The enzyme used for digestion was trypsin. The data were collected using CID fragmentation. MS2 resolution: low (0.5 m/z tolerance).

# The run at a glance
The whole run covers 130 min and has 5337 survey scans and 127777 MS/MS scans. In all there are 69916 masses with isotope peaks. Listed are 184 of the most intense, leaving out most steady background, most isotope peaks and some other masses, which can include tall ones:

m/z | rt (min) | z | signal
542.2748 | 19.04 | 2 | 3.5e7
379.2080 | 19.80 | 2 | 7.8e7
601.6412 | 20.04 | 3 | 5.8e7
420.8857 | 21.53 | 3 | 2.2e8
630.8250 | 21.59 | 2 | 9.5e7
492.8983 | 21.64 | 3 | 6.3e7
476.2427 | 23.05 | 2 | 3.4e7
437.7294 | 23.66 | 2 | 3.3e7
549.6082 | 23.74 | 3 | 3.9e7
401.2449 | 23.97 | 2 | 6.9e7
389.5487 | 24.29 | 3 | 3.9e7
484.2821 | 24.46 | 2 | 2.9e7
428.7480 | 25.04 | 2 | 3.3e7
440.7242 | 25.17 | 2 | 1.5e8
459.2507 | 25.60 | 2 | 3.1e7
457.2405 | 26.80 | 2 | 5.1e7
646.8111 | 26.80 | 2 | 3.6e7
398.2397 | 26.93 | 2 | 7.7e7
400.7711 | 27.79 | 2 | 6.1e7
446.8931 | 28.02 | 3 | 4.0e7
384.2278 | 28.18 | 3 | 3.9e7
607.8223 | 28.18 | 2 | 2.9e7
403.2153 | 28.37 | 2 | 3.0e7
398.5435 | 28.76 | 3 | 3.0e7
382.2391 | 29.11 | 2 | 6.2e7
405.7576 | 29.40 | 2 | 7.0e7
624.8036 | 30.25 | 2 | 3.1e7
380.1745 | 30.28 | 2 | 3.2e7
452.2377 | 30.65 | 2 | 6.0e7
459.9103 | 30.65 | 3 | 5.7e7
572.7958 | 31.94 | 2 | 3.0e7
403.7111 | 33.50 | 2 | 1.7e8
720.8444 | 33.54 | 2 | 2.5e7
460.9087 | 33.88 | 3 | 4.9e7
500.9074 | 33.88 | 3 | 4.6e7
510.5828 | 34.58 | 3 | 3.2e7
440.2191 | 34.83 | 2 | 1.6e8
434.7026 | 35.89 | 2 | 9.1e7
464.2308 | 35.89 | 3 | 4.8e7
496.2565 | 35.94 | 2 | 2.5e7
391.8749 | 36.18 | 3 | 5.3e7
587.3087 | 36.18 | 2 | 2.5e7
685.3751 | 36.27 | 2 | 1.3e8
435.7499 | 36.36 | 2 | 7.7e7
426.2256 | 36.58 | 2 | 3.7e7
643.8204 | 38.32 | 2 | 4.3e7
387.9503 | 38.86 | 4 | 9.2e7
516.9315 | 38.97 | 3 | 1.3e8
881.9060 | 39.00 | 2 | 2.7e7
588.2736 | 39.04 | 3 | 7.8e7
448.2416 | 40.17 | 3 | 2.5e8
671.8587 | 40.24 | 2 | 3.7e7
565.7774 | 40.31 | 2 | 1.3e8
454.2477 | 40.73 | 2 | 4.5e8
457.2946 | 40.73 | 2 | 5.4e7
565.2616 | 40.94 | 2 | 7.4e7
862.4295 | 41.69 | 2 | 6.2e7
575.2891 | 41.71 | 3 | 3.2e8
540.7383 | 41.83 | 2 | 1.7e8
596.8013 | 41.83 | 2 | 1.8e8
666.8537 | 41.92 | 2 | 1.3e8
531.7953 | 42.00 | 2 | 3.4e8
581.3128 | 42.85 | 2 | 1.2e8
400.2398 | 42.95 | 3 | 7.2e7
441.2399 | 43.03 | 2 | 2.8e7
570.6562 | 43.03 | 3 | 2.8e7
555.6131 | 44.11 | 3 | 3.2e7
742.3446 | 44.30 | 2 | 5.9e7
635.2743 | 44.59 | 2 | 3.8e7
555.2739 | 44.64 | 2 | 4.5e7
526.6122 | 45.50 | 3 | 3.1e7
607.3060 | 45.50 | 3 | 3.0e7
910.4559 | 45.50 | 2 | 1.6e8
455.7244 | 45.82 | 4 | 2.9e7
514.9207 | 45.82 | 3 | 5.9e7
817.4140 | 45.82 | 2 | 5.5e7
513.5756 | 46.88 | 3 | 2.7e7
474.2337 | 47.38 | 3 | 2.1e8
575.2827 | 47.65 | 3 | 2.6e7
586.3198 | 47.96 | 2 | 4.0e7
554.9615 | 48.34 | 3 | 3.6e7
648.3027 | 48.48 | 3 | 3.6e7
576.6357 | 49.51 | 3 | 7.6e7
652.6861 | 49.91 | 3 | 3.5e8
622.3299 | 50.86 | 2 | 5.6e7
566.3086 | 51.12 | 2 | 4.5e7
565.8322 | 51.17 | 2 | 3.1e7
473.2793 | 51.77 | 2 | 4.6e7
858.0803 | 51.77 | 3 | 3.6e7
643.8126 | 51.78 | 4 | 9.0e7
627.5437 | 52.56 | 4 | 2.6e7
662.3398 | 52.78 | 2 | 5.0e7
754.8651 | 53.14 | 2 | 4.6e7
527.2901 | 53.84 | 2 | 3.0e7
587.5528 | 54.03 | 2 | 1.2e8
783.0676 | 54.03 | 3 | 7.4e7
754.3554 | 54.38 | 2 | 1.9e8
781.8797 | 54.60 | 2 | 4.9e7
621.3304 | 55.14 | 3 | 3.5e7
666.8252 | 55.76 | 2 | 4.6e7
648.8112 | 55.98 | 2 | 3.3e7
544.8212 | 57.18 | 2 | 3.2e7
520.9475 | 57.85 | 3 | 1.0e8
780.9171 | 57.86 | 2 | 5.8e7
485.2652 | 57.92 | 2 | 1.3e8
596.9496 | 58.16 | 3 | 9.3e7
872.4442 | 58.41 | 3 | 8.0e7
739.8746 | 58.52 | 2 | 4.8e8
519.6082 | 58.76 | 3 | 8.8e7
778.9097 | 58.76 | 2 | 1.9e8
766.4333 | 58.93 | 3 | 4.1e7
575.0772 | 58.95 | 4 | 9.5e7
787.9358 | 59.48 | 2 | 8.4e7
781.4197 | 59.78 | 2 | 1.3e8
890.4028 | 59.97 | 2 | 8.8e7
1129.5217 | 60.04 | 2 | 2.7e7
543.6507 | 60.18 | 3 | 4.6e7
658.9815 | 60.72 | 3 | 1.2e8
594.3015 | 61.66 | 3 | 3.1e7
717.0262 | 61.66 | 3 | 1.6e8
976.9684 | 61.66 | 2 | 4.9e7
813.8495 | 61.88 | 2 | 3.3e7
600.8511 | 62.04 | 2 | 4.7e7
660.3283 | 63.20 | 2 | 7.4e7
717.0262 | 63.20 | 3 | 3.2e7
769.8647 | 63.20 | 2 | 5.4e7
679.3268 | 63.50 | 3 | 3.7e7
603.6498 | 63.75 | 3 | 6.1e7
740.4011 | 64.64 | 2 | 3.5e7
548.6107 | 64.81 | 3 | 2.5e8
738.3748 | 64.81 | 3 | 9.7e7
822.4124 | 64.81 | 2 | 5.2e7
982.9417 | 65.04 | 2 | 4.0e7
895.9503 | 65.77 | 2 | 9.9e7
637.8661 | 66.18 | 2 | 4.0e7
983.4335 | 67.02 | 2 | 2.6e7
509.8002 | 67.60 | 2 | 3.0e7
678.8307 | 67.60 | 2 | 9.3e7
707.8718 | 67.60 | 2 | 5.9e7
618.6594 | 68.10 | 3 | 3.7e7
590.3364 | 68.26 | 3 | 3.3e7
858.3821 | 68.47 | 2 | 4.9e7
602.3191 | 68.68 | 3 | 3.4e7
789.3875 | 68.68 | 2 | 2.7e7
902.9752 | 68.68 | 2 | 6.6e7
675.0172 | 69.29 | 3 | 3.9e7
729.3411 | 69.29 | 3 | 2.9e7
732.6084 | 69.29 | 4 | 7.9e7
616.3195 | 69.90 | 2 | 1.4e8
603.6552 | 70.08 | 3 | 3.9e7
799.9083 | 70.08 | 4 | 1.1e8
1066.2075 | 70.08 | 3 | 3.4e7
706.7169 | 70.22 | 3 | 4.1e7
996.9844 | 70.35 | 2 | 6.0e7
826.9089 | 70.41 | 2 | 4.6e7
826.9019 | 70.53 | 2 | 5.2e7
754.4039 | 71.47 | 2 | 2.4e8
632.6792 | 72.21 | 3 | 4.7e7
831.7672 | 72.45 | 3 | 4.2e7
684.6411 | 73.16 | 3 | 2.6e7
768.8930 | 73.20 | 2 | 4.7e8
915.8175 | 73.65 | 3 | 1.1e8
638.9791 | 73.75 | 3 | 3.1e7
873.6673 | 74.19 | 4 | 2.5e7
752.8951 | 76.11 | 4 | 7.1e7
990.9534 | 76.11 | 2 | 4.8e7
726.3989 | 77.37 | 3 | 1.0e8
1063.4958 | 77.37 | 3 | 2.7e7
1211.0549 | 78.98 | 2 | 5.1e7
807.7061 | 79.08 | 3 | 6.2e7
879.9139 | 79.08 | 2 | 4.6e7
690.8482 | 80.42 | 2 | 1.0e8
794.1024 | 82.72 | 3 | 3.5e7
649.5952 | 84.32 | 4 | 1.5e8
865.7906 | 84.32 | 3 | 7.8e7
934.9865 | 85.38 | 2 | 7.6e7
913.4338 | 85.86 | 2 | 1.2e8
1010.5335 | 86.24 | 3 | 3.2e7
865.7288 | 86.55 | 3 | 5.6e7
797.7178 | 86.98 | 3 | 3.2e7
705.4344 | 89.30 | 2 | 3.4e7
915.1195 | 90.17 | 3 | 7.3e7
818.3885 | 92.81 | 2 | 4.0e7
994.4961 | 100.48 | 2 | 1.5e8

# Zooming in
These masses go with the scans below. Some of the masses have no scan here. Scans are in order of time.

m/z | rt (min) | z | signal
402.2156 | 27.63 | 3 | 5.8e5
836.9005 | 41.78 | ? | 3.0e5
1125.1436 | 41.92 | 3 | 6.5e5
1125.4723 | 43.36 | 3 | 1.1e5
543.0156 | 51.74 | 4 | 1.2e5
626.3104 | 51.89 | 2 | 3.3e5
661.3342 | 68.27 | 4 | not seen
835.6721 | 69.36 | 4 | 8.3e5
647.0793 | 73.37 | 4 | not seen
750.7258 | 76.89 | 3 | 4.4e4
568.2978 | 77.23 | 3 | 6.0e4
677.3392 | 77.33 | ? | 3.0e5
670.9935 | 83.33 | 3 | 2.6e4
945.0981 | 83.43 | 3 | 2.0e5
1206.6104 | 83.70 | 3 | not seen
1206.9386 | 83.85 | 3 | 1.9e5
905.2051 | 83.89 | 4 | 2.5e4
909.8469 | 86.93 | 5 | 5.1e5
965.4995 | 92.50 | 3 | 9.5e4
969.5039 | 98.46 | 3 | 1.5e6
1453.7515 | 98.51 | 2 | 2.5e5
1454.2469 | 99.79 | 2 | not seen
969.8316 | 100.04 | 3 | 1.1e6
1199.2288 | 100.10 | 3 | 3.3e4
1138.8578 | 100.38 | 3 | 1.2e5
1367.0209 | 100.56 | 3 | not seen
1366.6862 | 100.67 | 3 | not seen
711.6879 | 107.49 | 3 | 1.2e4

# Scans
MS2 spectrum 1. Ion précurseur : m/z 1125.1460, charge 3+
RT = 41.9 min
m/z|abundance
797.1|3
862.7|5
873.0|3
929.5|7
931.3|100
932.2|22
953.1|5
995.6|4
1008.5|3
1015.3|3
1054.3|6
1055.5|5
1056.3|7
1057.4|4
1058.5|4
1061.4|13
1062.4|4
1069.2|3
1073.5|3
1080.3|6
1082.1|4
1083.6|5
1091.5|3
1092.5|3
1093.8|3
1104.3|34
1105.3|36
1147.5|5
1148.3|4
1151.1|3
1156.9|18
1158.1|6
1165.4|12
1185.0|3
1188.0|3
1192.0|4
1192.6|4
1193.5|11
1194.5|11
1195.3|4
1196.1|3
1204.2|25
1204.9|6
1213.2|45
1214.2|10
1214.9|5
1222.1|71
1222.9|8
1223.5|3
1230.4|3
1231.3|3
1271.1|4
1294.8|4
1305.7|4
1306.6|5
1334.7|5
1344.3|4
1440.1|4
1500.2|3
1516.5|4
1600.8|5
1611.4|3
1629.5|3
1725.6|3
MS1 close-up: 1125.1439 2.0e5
Fragment ions: 931.3: y9; 1230.4: y12; 1516.5: y15; 873.0: y17(2+); 1629.5: b16; 1008.5: b20(2+); 1165.4: b23(2+); 1334.7: b27(2+); 1500.2: b30(2+); 1156.9: b23-H2O(2+) or b23-NH3(2+)
Plausible peptides: {"EAEGEGNTGSDHQSTELDGTQDAIPAGDESEAR": "probable"}

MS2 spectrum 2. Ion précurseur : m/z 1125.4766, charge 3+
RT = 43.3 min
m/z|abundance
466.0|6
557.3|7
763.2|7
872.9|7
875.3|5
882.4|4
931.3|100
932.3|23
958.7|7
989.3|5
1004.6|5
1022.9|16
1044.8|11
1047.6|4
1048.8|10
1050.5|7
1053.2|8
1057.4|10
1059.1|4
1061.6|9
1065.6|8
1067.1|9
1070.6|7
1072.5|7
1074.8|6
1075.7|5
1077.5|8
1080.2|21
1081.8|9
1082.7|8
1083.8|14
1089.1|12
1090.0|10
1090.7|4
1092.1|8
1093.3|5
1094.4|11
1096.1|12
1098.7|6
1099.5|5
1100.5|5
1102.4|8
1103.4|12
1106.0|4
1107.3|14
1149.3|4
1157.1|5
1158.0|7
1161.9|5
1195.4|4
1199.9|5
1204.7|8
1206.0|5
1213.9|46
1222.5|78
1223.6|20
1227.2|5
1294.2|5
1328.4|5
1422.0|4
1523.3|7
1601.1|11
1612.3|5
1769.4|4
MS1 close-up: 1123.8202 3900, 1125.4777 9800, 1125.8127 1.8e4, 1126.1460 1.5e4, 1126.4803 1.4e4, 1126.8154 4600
Fragment ions: 763.2: y7; 931.3: y9; 872.9: y17(2+); 1072.5: b21(2+); 1222.5: b24(2+); 1022.9: y20-NH3(2+) or y20-H2O(2+)
Plausible peptides: {"EAEGEGNTGSDHQSTELDGTQDAIPAGDESEAR selected as M+1": "uncertain"}

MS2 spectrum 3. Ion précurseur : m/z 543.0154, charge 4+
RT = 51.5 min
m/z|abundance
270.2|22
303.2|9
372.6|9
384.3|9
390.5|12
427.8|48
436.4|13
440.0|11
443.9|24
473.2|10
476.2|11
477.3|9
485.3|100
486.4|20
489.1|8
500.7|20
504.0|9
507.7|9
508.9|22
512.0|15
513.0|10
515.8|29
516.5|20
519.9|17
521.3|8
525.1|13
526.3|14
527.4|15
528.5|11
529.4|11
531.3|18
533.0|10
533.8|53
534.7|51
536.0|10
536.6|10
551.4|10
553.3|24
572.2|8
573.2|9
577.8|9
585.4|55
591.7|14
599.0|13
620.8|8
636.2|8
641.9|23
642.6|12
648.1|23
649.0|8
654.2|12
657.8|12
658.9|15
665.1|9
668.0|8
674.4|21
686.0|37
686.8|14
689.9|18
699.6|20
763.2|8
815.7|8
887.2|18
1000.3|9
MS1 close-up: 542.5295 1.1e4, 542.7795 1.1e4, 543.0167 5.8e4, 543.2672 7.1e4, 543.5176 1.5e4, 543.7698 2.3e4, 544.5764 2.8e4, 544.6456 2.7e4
Fragment ions: 303.2: y3; 440.0: y4; 654.2: y6; 427.8: y8(2+); 485.3: y9(2+); 585.4: y11(2+); 641.9: y12(2+); 699.6: y13(2+); 686.0: y18(3+); 1000.3: b8; 500.7: b8(2+); 551.4: b9(2+); 521.3: y5-H2O or y14(3+)
Plausible peptides: {"LNM[+15.9949]HPYDLTVDSLDVHAGR": "secure"}

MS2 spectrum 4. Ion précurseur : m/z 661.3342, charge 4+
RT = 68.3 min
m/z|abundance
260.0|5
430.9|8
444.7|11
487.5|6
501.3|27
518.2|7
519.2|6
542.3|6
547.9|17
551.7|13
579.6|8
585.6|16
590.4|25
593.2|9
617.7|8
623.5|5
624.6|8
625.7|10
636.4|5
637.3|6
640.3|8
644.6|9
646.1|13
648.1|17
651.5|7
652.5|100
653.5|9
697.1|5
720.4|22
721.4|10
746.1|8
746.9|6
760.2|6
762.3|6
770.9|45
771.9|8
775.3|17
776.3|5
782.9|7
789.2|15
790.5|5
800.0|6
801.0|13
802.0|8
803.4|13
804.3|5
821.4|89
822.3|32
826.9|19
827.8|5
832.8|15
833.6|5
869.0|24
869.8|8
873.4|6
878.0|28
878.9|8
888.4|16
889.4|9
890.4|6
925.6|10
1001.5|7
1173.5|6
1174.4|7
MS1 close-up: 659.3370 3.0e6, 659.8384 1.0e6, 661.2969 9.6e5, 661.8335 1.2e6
Fragment ions: 260.0: y2; 518.2: y4; 720.4: y11(2+); 770.9: y12(2+); 821.4: y13(2+); 547.9: y13(3+); 878.0: y14(2+); 585.6: y14(3+); 775.3: b6; 888.4: b7; 444.7: b7(2+); 1001.5: b8; 501.3: b8(2+); 551.7: b9(2+); 593.2: b10-H2O(2+); 646.1: y5 or b5; 746.1: b12(2+) or b18-H2O(3+); 832.8: b20(3+) or y20-H2O(3+); 776.3: b6+i; 889.4: b7+i
Plausible peptides: {"KQFLEELLTTQC[+57.0215]DRFSQEEIK": "secure"}

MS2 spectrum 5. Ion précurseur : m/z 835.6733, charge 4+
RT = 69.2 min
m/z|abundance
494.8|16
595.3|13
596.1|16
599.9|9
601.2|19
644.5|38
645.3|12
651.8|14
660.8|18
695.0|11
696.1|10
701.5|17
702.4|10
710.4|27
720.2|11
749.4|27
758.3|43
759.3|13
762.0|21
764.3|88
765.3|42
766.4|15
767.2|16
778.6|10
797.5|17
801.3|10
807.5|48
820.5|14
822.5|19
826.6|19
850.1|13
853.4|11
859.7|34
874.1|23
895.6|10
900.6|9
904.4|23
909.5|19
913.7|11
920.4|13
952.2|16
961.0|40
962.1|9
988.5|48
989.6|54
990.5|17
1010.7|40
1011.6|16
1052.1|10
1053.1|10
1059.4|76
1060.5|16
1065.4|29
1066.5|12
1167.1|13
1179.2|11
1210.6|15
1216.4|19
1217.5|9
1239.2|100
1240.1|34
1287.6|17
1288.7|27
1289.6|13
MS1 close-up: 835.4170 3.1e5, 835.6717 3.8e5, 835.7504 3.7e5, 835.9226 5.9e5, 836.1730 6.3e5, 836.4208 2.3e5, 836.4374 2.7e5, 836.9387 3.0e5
Fragment ions: 601.2: y5; 764.3: y6; 920.4: y8; 762.0: y13(2+); 961.0: y17(2+); 1010.7: y18(2+); 720.2: b6; 660.8: b12(2+); 710.4: b13(2+); 874.1: b16(2+); 909.5: b17(2+); 1052.1: b19(2+); 1167.1: b21(2+); 1210.6: b22(2+); 807.5: b22(3+); 1239.2: b23(2+); 1288.7: b24(2+); 859.7: b24(3+); 900.6: b17-H2O(2+); 904.4: y16(2+) or a8; 989.6: b27(3+) or y9-H2O; 765.3: y6+i
Plausible peptides: {"IRAESYPDSSTLVIDVAERDDSGVYNINLK": "secure"}

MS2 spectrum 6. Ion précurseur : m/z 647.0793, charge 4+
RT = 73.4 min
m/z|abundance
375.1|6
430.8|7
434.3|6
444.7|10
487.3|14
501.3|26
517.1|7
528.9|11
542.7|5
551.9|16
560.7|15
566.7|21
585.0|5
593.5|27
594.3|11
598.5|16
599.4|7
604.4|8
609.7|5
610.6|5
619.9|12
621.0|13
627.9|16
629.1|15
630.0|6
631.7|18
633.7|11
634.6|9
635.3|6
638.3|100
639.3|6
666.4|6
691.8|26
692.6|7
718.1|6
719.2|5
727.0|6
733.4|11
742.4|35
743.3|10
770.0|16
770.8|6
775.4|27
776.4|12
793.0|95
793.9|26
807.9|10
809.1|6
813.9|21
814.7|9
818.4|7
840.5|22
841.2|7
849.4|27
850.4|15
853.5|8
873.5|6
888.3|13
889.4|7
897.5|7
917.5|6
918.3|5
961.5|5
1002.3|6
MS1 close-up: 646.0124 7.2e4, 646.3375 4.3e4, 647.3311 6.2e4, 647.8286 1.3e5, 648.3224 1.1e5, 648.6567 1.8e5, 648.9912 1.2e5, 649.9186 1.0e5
Against scan 4, the neutral mass is about 57.02 Da lighter. Shared peaks include that scan's b7 and b9(2+). Moved by the same mass, divided by the ion's charge: that scan's y11(2+) to 691.8, y12(2+) to 742.4, y13(2+) to 793.0, y14(2+) to 849.4.
Fragment ions: 733.4: y6; 627.9: y10(2+); 691.8: y11(2+); 742.4: y12(2+); 793.0: y13(2+); 849.4: y14(2+); 888.3: b7; 551.9: b9(2+); 666.4: b11(2+); 853.5: b14(2+); 593.5: b10-H2O(2+); 501.3: b8(2+) or y4-NH3; 775.4: b6 or b13(2+); 889.4: b7+i
Plausible peptides: {"KQFLEELLTTQCDRFSQEEIK": "secure"}

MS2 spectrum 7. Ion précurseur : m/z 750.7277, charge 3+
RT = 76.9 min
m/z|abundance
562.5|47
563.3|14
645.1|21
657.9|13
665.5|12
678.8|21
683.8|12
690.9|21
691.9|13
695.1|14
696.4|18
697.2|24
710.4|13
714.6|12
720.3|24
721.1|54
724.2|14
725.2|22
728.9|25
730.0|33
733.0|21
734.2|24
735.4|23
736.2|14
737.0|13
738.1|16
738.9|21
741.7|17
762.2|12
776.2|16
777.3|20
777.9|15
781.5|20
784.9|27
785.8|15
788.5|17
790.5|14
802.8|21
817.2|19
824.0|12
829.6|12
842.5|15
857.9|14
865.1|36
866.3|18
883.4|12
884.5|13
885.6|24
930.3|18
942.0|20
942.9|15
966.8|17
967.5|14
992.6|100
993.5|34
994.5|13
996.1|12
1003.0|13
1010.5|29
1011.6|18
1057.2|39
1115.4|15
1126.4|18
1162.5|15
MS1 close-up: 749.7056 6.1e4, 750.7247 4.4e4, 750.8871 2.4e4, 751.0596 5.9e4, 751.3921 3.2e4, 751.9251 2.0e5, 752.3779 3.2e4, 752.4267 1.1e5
Fragment ions: 781.5: y6; 720.3: y11(2+); 885.6: y14(2+); 942.0: y15(2+); 992.6: y16(2+); 1057.2: y17(2+); 697.2: b6; 678.8: b11(2+); 784.9: b13(2+); 996.1: b16(2+)
Plausible peptides: {"HETLSEDRIQFLVYQMLK": "secure"}

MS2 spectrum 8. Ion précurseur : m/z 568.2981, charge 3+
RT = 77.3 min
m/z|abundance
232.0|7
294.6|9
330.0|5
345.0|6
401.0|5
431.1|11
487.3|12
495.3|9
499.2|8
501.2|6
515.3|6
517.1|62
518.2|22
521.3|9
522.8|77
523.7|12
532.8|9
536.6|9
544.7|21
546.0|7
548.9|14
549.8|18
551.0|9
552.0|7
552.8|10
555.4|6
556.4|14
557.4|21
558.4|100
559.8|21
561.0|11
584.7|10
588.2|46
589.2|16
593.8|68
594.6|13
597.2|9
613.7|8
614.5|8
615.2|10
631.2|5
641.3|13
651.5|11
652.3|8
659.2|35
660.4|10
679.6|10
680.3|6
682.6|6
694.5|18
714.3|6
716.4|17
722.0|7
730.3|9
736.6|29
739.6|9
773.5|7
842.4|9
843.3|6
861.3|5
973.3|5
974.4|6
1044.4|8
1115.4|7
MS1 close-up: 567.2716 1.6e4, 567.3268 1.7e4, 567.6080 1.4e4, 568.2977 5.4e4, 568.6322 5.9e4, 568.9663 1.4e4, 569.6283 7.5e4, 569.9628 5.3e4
Fragment ions: 232.0: y2; 345.0: y3; 517.1: y5; 588.2: y6; 294.6: y6(2+); 659.2: y7; 330.0: y7(2+); 730.3: y8; 861.3: y9; 431.1: y9(2+); 495.3: y10(2+); 544.7: y11(2+); 716.4: y14(2+); 401.0: b4; 615.2: b6; 714.3: b7; 842.4: b8; 973.3: b9; 487.3: b9(2+); 1044.4: b10; 522.8: b10(2+); 1115.4: b11; 558.4: b11(2+); 593.8: b12(2+); 651.5: b13(2+); 679.6: b14(2+); 736.6: b15(2+); 499.2: y5-H2O; 641.3: y7-H2O; 597.2: b6-H2O; 518.2: y5+i; 589.2: y6+i; 660.4: y7+i; 843.3: b8+i
Plausible peptides: {"SAIETIVQMAAAN[+0.9840]GIGR": "probable"}

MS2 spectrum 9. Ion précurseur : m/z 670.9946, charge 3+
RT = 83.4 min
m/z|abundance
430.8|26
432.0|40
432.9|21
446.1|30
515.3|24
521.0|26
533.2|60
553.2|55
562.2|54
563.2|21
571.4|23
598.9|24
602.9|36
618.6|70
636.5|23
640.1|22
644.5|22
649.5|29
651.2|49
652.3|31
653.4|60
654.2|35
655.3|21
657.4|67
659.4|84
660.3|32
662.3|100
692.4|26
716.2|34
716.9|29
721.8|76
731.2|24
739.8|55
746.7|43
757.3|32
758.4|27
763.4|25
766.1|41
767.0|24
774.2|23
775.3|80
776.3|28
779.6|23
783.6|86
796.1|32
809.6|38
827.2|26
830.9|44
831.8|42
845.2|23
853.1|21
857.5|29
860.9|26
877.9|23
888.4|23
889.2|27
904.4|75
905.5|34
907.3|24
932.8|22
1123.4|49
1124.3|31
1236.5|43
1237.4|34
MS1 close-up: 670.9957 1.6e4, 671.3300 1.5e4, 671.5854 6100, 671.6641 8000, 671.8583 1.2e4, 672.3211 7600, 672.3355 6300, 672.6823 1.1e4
Fragment ions: 446.1: y4; 662.3: y6; 775.3: y7; 888.4: y8; 877.9: y16(2+); 1123.4: b12; 562.2: b12(2+); 1236.5: b13; 618.6: b13(2+); 783.6: b16(2+); 904.4: b18(2+); 553.2: b12-H2O(2+); 515.3: b6-H2O or y5-H2O; 533.2: y5 or b6; 739.8: y14(2+) or b15(2+); 932.8: b19(2+) or y18-H2O(2+); 776.3: y7+i; 1124.3: b12+i; 1237.4: b13+i
Plausible peptides: {"GAGAYICGEETALIESIEGK": "probable"}

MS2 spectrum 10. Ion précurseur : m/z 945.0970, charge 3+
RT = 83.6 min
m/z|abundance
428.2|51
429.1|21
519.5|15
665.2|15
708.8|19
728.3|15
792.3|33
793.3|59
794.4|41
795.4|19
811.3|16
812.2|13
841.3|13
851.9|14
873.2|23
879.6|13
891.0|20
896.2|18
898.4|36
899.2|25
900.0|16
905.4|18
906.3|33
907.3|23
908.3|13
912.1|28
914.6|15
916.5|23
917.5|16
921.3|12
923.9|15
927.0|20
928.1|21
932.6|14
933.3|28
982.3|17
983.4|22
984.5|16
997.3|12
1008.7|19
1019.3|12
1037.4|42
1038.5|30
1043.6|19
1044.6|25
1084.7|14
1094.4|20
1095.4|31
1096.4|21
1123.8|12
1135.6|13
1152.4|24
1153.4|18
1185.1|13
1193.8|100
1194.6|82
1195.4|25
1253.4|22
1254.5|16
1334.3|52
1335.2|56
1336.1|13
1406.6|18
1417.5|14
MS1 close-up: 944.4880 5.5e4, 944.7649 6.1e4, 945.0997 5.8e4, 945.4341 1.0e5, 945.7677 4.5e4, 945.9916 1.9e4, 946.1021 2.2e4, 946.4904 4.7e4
Fragment ions: 665.2: y5; 1037.4: y8; 1152.4: y9; 1253.4: y10; 916.5: y15(2+); 841.3: b14(2+); 898.4: b15(2+); 1084.7: b18(2+); 1019.3: y8-H2O; 983.4: b8-H2O; 708.8: y11(2+) or b12(2+); 984.5: b8-H2O+i; 1038.5: y8+i; 1153.4: y9+i; 1254.5: y10+i
Plausible peptides: {"LDWSHNFTNMLGYTDPQFTELM[+15.9949]R selected as M+1": "uncertain"}

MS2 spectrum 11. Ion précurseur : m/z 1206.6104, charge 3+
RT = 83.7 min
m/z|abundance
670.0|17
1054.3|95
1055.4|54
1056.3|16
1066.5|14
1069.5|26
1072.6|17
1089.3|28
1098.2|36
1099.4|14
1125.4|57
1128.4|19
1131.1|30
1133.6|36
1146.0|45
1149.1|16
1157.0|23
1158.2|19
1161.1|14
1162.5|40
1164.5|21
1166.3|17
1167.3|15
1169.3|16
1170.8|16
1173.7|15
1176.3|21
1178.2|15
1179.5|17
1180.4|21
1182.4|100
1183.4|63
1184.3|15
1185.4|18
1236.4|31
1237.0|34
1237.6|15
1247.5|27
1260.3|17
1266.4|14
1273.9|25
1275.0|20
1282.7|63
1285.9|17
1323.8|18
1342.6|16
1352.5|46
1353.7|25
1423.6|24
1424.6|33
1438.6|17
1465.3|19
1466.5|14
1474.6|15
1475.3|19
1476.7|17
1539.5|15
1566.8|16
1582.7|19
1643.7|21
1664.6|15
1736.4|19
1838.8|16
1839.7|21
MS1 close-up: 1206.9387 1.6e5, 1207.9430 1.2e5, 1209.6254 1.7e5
Fragment ions: 670.0: y5; 1054.3: y9; 1125.4: y10; 1182.4: y11; 1352.5: y13; 1423.6: y14; 1098.2: b19(2+); 1133.6: b20(2+); 1162.5: b21(2+); 1247.5: b23(2+); 1282.7: b24(2+); 1474.6: b28(2+); 1582.7: b30(2+); 1736.4: b32(2+); 1055.4: y9+i; 1183.4: y11+i
Plausible peptides: {"ISNLKENTLYQFQVSAMNIAGLGAPSTVSEC[+57.0215]FK": "probable"}

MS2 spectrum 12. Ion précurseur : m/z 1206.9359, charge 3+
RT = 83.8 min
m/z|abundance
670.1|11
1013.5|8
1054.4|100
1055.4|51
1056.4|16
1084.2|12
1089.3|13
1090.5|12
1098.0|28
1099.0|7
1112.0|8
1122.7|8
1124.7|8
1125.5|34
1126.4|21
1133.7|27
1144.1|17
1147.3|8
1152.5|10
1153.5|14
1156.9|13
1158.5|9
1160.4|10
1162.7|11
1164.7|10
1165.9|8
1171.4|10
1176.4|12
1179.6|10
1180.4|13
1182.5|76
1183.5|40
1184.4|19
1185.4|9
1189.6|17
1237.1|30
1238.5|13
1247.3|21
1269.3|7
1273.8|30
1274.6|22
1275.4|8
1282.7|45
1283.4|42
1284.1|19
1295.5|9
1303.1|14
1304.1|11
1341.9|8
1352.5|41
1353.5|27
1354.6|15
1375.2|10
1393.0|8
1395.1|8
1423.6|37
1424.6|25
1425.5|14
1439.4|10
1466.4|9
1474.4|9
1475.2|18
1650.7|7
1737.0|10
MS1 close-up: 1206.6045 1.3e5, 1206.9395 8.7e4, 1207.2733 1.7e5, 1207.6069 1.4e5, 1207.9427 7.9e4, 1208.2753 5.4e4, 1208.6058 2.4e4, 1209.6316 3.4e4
Fragment ions: 670.1: y5; 1054.4: y9; 1125.5: y10; 1182.5: y11; 1295.5: y12; 1352.5: y13; 1423.6: y14; 1650.7: y16; 1084.2: y21(2+); 1303.1: y24(2+); 1013.5: b9; 1098.0: b19(2+); 1133.7: b20(2+); 1247.3: b23(2+); 1282.7: b24(2+); 1375.2: b26(2+); 1475.2: b28(2+); 1158.5: b10-H2O; 1124.7: b20-H2O(2+); 1273.8: b24-H2O(2+); 1153.5: b21-NH3(2+) or b21-H2O(2+); 1055.4: y9+i; 1126.4: y10+i; 1183.5: y11+i; 1353.5: y13+i; 1424.6: y14+i
Plausible peptides: {"ISNLKENTLYQFQVSAMNIAGLGAPSTVSEC[+57.0215]FK selected as M+1": "probable"}

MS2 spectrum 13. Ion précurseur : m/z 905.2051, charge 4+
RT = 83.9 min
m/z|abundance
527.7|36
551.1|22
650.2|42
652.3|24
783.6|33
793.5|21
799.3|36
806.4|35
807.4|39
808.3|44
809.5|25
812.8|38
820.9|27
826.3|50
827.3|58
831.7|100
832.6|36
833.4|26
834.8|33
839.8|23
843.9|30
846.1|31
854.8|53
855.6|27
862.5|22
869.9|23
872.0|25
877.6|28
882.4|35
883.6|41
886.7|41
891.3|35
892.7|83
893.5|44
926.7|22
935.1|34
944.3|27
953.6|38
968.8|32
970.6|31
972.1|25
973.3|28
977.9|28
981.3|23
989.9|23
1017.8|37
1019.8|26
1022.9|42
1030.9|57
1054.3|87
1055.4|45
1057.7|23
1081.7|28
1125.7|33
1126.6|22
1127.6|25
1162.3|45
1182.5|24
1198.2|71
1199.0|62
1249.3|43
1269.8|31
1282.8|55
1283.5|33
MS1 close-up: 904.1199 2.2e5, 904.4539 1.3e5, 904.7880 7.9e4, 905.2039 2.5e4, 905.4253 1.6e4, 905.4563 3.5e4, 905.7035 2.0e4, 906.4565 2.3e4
The same neutral mass as scan 11, in a different charge state and at about the same time. The peaks in common include that scan's b21(2+), b24(2+), y9, y10 and y11.
Fragment ions: 1054.3: y9; 1125.7: y10; 1182.5: y11; 826.3: y16(2+); 891.3: y17(2+); 970.6: y19(2+); 799.3: b7; 839.8: b14(2+); 1162.3: b21(2+); 1282.8: b24(2+); 652.3: y5-H2O; 1055.4: y9+i; 1126.6: y10+i
Plausible peptides: {"ISNLKENTLYQFQVSAMNIAGLGAPSTVSEC[+57.0215]FK": "probable"}

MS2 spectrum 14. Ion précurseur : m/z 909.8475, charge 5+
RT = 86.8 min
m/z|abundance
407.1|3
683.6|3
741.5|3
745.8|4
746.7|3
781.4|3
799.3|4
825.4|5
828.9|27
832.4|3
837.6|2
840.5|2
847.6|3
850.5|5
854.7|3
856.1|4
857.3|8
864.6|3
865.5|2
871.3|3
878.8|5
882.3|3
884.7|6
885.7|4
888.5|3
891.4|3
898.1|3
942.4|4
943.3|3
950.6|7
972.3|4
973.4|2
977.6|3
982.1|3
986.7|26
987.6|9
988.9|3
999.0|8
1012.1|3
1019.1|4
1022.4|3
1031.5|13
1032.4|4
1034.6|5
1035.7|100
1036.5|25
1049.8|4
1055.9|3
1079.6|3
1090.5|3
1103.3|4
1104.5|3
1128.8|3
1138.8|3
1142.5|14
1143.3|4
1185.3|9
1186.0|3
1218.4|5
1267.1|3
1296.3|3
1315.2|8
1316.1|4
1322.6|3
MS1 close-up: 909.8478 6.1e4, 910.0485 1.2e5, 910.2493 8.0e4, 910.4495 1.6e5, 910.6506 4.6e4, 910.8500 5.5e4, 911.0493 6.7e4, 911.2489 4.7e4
Fragment ions: 781.4: y6; 999.0: y16(2+); 1142.5: y29(3+); 1185.3: y30(3+); 407.1: b4
Plausible peptides: {"YGGEPVGSFVQPC[+57.0215]LRPLMPAIAHALFMDITHDNEC[+57.0215]PIVHR": "probable"}

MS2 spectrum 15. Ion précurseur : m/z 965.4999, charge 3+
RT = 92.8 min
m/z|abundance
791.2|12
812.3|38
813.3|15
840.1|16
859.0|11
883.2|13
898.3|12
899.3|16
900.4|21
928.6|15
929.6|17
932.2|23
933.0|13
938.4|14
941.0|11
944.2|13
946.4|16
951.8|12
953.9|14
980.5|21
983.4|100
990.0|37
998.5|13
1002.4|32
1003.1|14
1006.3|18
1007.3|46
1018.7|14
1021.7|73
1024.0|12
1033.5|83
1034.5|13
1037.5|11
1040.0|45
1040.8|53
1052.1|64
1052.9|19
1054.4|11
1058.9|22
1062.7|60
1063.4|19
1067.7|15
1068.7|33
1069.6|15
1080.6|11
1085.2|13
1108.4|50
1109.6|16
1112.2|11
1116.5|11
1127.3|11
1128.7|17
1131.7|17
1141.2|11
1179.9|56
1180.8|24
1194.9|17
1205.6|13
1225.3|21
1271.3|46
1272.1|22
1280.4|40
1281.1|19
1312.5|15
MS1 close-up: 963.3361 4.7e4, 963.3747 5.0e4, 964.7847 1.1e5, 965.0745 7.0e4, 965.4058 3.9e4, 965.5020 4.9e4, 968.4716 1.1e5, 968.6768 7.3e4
Fragment ions: 938.4: y8; 1067.7: y9; 1052.1: y19(2+); 1108.4: y20(2+); 1205.6: y22(2+)
Plausible peptides: {"TVVALGHLAAAC[+57.0215]STDLFVELADHLVDR selected as M+1": "uncertain"}

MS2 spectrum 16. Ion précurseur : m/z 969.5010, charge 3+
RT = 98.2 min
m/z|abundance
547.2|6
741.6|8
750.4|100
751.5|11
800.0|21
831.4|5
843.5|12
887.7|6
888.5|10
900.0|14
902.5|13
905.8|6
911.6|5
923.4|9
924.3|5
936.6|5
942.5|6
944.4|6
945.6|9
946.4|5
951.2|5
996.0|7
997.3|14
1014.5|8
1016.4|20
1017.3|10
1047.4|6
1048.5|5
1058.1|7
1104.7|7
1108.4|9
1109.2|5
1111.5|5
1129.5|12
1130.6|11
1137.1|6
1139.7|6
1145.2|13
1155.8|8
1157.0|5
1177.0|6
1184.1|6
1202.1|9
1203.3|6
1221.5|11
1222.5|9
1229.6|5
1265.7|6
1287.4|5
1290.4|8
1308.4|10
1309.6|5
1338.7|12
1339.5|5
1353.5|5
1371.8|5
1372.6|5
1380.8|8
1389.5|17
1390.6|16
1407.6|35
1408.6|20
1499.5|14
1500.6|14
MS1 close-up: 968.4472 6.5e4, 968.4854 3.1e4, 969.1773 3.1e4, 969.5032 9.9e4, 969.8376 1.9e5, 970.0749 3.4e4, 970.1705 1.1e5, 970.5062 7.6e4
Fragment ions: 547.2: y5; 831.4: y8; 1016.4: y10; 1129.5: y11; 1499.5: y14; 750.4: y14(2+); 800.0: y15(2+); 843.5: y16(2+); 900.0: y17(2+); 1145.2: y21(2+); 1202.1: y22(2+); 1108.4: b10; 1221.5: b11; 1308.4: b12; 1407.6: b13; 1380.8: b26(2+); 1111.5: y11-H2O; 944.4: b9-NH3; 1290.4: b12-H2O; 1389.5: b13-H2O; 1017.3: y10+i; 1109.2: b10+i; 1130.6: y11+i; 1222.5: b11+i; 1390.6: b13-H2O+i; 1408.6: b13+i; 1500.6: y14+i
Plausible peptides: {"GLYGINEDVFLSVPC[+57.0215]ILGQNGISDVVK": "probable"}

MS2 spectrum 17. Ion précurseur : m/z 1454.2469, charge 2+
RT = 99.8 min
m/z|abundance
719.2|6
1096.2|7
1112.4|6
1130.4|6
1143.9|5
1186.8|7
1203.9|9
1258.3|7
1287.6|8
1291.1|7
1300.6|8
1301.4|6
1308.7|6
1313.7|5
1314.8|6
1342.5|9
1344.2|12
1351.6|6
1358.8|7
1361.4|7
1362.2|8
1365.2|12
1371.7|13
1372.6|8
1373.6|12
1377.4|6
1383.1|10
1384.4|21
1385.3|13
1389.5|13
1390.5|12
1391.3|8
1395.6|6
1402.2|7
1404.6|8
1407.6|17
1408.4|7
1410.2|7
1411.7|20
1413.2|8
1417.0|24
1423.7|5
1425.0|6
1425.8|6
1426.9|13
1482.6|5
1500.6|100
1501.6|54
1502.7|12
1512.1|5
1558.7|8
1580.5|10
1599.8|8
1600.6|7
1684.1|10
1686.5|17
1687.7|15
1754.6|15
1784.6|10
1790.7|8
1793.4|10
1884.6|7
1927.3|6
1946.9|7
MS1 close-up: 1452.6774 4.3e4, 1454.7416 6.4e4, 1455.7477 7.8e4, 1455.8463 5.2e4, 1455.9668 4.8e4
Fragment ions: 1130.4: y11; 1500.6: y14; 1599.8: y15; 1946.9: y18; 1287.6: y24(2+); 1425.8: y26(2+); 1308.7: b12; 1407.6: b13; 1112.4: y11-H2O; 1482.6: y14-H2O; 1389.5: b13-H2O; 719.2: a7; 1390.5: b13-H2O+i; 1501.6: y14+i; 1600.6: y15+i
Plausible peptides: {"GLYGINEDVFLSVPC[+57.0215]ILGQN[+0.9840]GISDVVK": "favoured", "GLYGINEDVFLSVPC[+57.0215]ILGQ[+0.9840]NGISDVVK": "outside chance"}
Positional isomers that this scan does not fully resolve.

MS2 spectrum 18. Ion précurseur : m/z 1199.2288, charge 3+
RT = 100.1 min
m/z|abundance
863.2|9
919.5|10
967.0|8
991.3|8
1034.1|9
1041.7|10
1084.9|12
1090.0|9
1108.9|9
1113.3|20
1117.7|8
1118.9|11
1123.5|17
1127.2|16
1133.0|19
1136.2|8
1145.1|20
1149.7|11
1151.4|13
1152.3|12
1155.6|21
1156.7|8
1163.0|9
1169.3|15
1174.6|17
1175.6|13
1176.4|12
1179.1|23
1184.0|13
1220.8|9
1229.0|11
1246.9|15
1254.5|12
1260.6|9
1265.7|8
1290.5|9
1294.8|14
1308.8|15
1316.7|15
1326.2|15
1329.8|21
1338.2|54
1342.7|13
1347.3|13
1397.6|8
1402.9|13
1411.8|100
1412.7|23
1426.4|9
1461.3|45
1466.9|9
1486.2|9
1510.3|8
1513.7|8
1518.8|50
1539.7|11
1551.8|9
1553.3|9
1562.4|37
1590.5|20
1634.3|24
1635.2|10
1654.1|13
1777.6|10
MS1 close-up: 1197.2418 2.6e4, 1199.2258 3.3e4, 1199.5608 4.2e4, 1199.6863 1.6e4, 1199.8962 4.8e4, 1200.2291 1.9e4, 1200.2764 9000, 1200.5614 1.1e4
Fragment ions: 919.5: y15(2+); 1034.1: y17(2+); 1155.6: y19(2+); 1229.0: y20(2+); 1294.8: y21(2+); 1338.2: y22(2+); 1411.8: y23(2+); 1461.3: y24(2+); 1518.8: y25(2+); 1562.4: y26(2+); 1634.3: y28(2+); 1133.0: y29(3+); 1590.5: b29(2+); 1654.1: b30(2+); 1174.6: y10-H2O; 1175.6: y10-H2O+i
Plausible peptides: {"AGAEGSSN[+0.9840]VFSMFDQTQIQEFKEAFTVIDQNR": "probable"}

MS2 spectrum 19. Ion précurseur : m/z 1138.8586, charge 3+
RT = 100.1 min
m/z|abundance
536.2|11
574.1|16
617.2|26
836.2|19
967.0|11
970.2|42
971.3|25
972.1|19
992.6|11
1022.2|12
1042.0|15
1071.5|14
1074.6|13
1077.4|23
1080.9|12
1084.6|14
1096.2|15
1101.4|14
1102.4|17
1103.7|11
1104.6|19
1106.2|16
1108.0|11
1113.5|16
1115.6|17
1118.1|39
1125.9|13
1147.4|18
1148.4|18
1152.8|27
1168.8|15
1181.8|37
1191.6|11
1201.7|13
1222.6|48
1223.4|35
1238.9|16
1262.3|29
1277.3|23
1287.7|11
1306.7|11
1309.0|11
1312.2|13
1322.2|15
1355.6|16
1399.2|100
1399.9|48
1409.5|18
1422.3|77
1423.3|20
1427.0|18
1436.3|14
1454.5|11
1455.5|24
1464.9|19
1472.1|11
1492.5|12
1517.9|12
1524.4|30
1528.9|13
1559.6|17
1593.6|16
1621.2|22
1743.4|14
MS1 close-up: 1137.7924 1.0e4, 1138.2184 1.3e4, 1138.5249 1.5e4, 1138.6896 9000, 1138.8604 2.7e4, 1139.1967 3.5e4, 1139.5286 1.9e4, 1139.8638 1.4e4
Fragment ions: 1147.4: y10; 574.1: y10(2+); 1262.3: y11; 1409.5: y12; 1524.4: y13; 836.2: y14(2+); 992.6: y17(2+); 1042.0: y18(2+); 1222.6: y21(2+); 1399.2: y24(2+); 1464.9: y25(2+); 1528.9: y26(2+); 1593.6: y27(2+); 617.2: b5; 970.2: b8; 1517.9: b26(2+); 971.3: b8+i
Plausible peptides: {"DIEQMPQQPTYVQALFDFDPQEDGELGFR selected as M+1": "probable"}

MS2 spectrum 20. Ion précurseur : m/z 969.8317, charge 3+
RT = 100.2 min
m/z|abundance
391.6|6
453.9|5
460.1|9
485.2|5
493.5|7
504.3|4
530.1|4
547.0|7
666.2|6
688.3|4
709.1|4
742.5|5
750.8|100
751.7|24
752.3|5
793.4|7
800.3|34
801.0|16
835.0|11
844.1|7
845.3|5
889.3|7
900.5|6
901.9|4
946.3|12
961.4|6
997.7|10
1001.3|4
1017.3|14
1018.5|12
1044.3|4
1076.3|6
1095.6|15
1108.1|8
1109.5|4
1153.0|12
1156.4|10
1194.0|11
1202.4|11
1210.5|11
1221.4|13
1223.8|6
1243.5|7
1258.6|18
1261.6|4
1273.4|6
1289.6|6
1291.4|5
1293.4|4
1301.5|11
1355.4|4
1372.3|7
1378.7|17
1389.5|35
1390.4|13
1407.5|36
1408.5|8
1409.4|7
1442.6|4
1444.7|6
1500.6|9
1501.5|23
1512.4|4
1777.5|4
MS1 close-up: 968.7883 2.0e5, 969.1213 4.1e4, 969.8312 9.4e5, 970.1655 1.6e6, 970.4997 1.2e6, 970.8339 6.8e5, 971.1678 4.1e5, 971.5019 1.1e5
Relative to scan 16, the neutral mass is about 0.99 Da heavier. Shared peaks include scan 16's b11, b13, y5, y14(2+), y15(2+), y17(2+) and y22(2+).
Fragment ions: 460.1: y4; 547.0: y5; 1017.3: y10; 1243.5: y12; 1500.6: y14; 750.8: y14(2+); 800.3: y15(2+); 900.5: y17(2+); 1202.4: y22(2+); 504.3: b5; 961.4: b9; 1221.4: b11; 1407.5: b13; 889.3: b16(2+); 946.3: b17(2+); 530.1: y5-NH3; 1291.4: b12-NH3; 1389.5: b13-H2O; 1194.0: y22-NH3(2+) or y22-H2O(2+); 1390.4: b13-H2O+i; 1408.5: b13+i
Plausible peptides: {"GLYGINEDVFLSVPC[+57.0215]ILGQN[+0.9840]GISDVVK": "favoured", "GLYGINEDVFLSVPC[+57.0215]ILGQ[+0.9840]NGISDVVK": "outside chance"}
Positional isomers that this scan does not fully resolve.

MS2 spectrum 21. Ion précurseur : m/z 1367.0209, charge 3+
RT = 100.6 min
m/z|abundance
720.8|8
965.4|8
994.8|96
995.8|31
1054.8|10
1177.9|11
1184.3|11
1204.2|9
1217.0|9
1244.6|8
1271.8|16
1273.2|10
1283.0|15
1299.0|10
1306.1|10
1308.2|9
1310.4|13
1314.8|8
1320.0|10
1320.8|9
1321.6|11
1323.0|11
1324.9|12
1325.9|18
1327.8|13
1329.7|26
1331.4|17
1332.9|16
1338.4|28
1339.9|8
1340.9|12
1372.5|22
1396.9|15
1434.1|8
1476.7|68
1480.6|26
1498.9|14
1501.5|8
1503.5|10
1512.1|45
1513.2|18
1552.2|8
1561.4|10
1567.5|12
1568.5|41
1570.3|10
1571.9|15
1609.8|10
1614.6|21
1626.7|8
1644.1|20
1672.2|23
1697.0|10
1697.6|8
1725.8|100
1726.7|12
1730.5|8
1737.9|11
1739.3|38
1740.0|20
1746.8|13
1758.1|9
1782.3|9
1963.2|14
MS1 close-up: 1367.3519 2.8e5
Fragment ions: 965.4: y9; 1372.5: y12; 1283.0: y21(2+); 1332.9: y22(2+); 1476.7: y25(2+); 1512.1: y26(2+); 1697.6: y30(2+); 1725.8: y31(2+); 1782.3: y32(2+); 1963.2: b35(2+); 1244.6: y33-H2O(3+); 1329.7: b13-H2O; 1501.5: b26-H2O(2+) or y13
Plausible peptides: {"YSVWIGGSILASLSTFQQMWITKQ[+0.9840]EYDEAGPSIVHR": "uncertain", "YSVWIGGSILASLSTFQQMWITKQEYDEAGPSIVHR selected as M+1": "outside chance", "YSVWIGGSILASLSTFQQ[+0.9840]MWITKQEYDEAGPSIVHR": "outside chance", "YSVWIGGSILASLSTFQ[+0.9840]QMWITKQEYDEAGPSIVHR": "outside chance"}

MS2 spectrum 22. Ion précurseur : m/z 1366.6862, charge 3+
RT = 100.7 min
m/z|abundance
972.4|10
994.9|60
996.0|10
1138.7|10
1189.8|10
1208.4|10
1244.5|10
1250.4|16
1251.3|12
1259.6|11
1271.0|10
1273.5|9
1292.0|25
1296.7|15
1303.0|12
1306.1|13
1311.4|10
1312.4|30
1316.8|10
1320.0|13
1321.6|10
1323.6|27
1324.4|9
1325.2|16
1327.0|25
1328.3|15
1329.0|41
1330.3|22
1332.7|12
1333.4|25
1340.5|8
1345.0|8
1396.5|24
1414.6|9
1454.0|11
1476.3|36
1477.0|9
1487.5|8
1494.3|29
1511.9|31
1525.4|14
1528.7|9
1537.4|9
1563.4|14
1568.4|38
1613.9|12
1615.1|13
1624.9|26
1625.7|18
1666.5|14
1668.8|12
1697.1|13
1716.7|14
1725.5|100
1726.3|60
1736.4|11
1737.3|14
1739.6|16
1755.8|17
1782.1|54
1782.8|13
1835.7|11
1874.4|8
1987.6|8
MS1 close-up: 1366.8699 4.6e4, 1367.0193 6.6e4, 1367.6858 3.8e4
Fragment ions: 1332.7: y22(2+); 1476.3: y25(2+); 1511.9: y26(2+); 1568.4: y27(2+); 1624.9: y28(2+); 1668.8: y29(2+); 1697.1: y30(2+); 1725.5: y31(2+); 1782.1: y32(2+); 1312.4: y35(3+)
Plausible peptides: {"YSVWIGGSILASLSTFQQMWITKQEYDEAGPSIVHR": "probable"}

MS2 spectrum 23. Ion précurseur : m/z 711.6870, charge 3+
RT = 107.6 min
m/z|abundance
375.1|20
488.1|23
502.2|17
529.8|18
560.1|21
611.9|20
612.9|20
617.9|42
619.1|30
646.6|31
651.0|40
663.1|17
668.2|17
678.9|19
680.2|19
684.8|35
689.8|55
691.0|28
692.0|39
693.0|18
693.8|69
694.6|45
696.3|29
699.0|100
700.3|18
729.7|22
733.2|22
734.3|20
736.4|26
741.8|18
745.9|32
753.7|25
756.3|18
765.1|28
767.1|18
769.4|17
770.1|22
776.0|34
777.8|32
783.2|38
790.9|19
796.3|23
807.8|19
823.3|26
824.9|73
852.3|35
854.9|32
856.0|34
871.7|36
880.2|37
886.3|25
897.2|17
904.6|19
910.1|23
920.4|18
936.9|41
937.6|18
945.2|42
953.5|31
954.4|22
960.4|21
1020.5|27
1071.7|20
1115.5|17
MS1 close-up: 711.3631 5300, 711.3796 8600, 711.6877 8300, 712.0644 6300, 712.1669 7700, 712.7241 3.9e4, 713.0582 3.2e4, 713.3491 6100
Fragment ions: 733.2: y6; 880.2: y7; 678.9: y11(2+); 910.1: y15(2+); 945.2: y16(2+); 560.1: b5; 700.3: b12(2+); 807.8: b14(2+); 617.9: b11-H2O(2+)
Plausible peptides: {"IEAFVSEIESFFNTIEEK selected as M+1": "favoured"}

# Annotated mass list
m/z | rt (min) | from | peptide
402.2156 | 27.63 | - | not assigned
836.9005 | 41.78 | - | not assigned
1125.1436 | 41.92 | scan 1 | EAEGEGNTGSDHQSTELDGTQDAIPAGDESEAR
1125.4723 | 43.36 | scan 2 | EAEGEGNTGSDHQSTELDGTQDAIPAGDESEAR selected as M+1 (uncertain)
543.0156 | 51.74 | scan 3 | LNM[+15.9949]HPYDLTVDSLDVHAGR
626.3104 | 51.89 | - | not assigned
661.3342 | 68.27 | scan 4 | KQFLEELLTTQC[+57.0215]DRFSQEEIK
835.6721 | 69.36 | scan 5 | IRAESYPDSSTLVIDVAERDDSGVYNINLK
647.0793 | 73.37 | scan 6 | KQFLEELLTTQCDRFSQEEIK
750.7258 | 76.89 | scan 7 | HETLSEDRIQFLVYQMLK
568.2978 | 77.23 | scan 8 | SAIETIVQMAAAN[+0.9840]GIGR
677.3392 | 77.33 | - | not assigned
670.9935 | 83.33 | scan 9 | GAGAYICGEETALIESIEGK
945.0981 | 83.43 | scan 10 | LDWSHNFTNMLGYTDPQFTELM[+15.9949]R selected as M+1 (uncertain)
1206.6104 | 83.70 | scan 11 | ISNLKENTLYQFQVSAMNIAGLGAPSTVSEC[+57.0215]FK
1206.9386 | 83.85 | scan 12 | ISNLKENTLYQFQVSAMNIAGLGAPSTVSEC[+57.0215]FK selected as M+1
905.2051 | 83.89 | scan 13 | ISNLKENTLYQFQVSAMNIAGLGAPSTVSEC[+57.0215]FK
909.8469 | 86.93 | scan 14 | YGGEPVGSFVQPC[+57.0215]LRPLMPAIAHALFMDITHDNEC[+57.0215]PIVHR
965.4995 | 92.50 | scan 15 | TVVALGHLAAAC[+57.0215]STDLFVELADHLVDR selected as M+1 (uncertain)
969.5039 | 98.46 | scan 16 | GLYGINEDVFLSVPC[+57.0215]ILGQNGISDVVK
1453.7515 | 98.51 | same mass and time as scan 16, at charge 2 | GLYGINEDVFLSVPC[+57.0215]ILGQNGISDVVK
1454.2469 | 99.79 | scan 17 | GLYGINEDVFLSVPC[+57.0215]ILGQN[+0.9840]GISDVVK (site uncertain)
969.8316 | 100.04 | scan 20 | GLYGINEDVFLSVPC[+57.0215]ILGQN[+0.9840]GISDVVK (site uncertain)
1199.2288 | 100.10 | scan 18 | AGAEGSSN[+0.9840]VFSMFDQTQIQEFKEAFTVIDQNR
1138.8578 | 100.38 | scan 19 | DIEQMPQQPTYVQALFDFDPQEDGELGFR selected as M+1
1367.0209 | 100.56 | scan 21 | YSVWIGGSILASLSTFQQMWITKQ[+0.9840]EYDEAGPSIVHR (only a guess)
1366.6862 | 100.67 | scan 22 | YSVWIGGSILASLSTFQQMWITKQEYDEAGPSIVHR
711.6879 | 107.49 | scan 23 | IEAFVSEIESFFNTIEEK selected as M+1 (uncertain)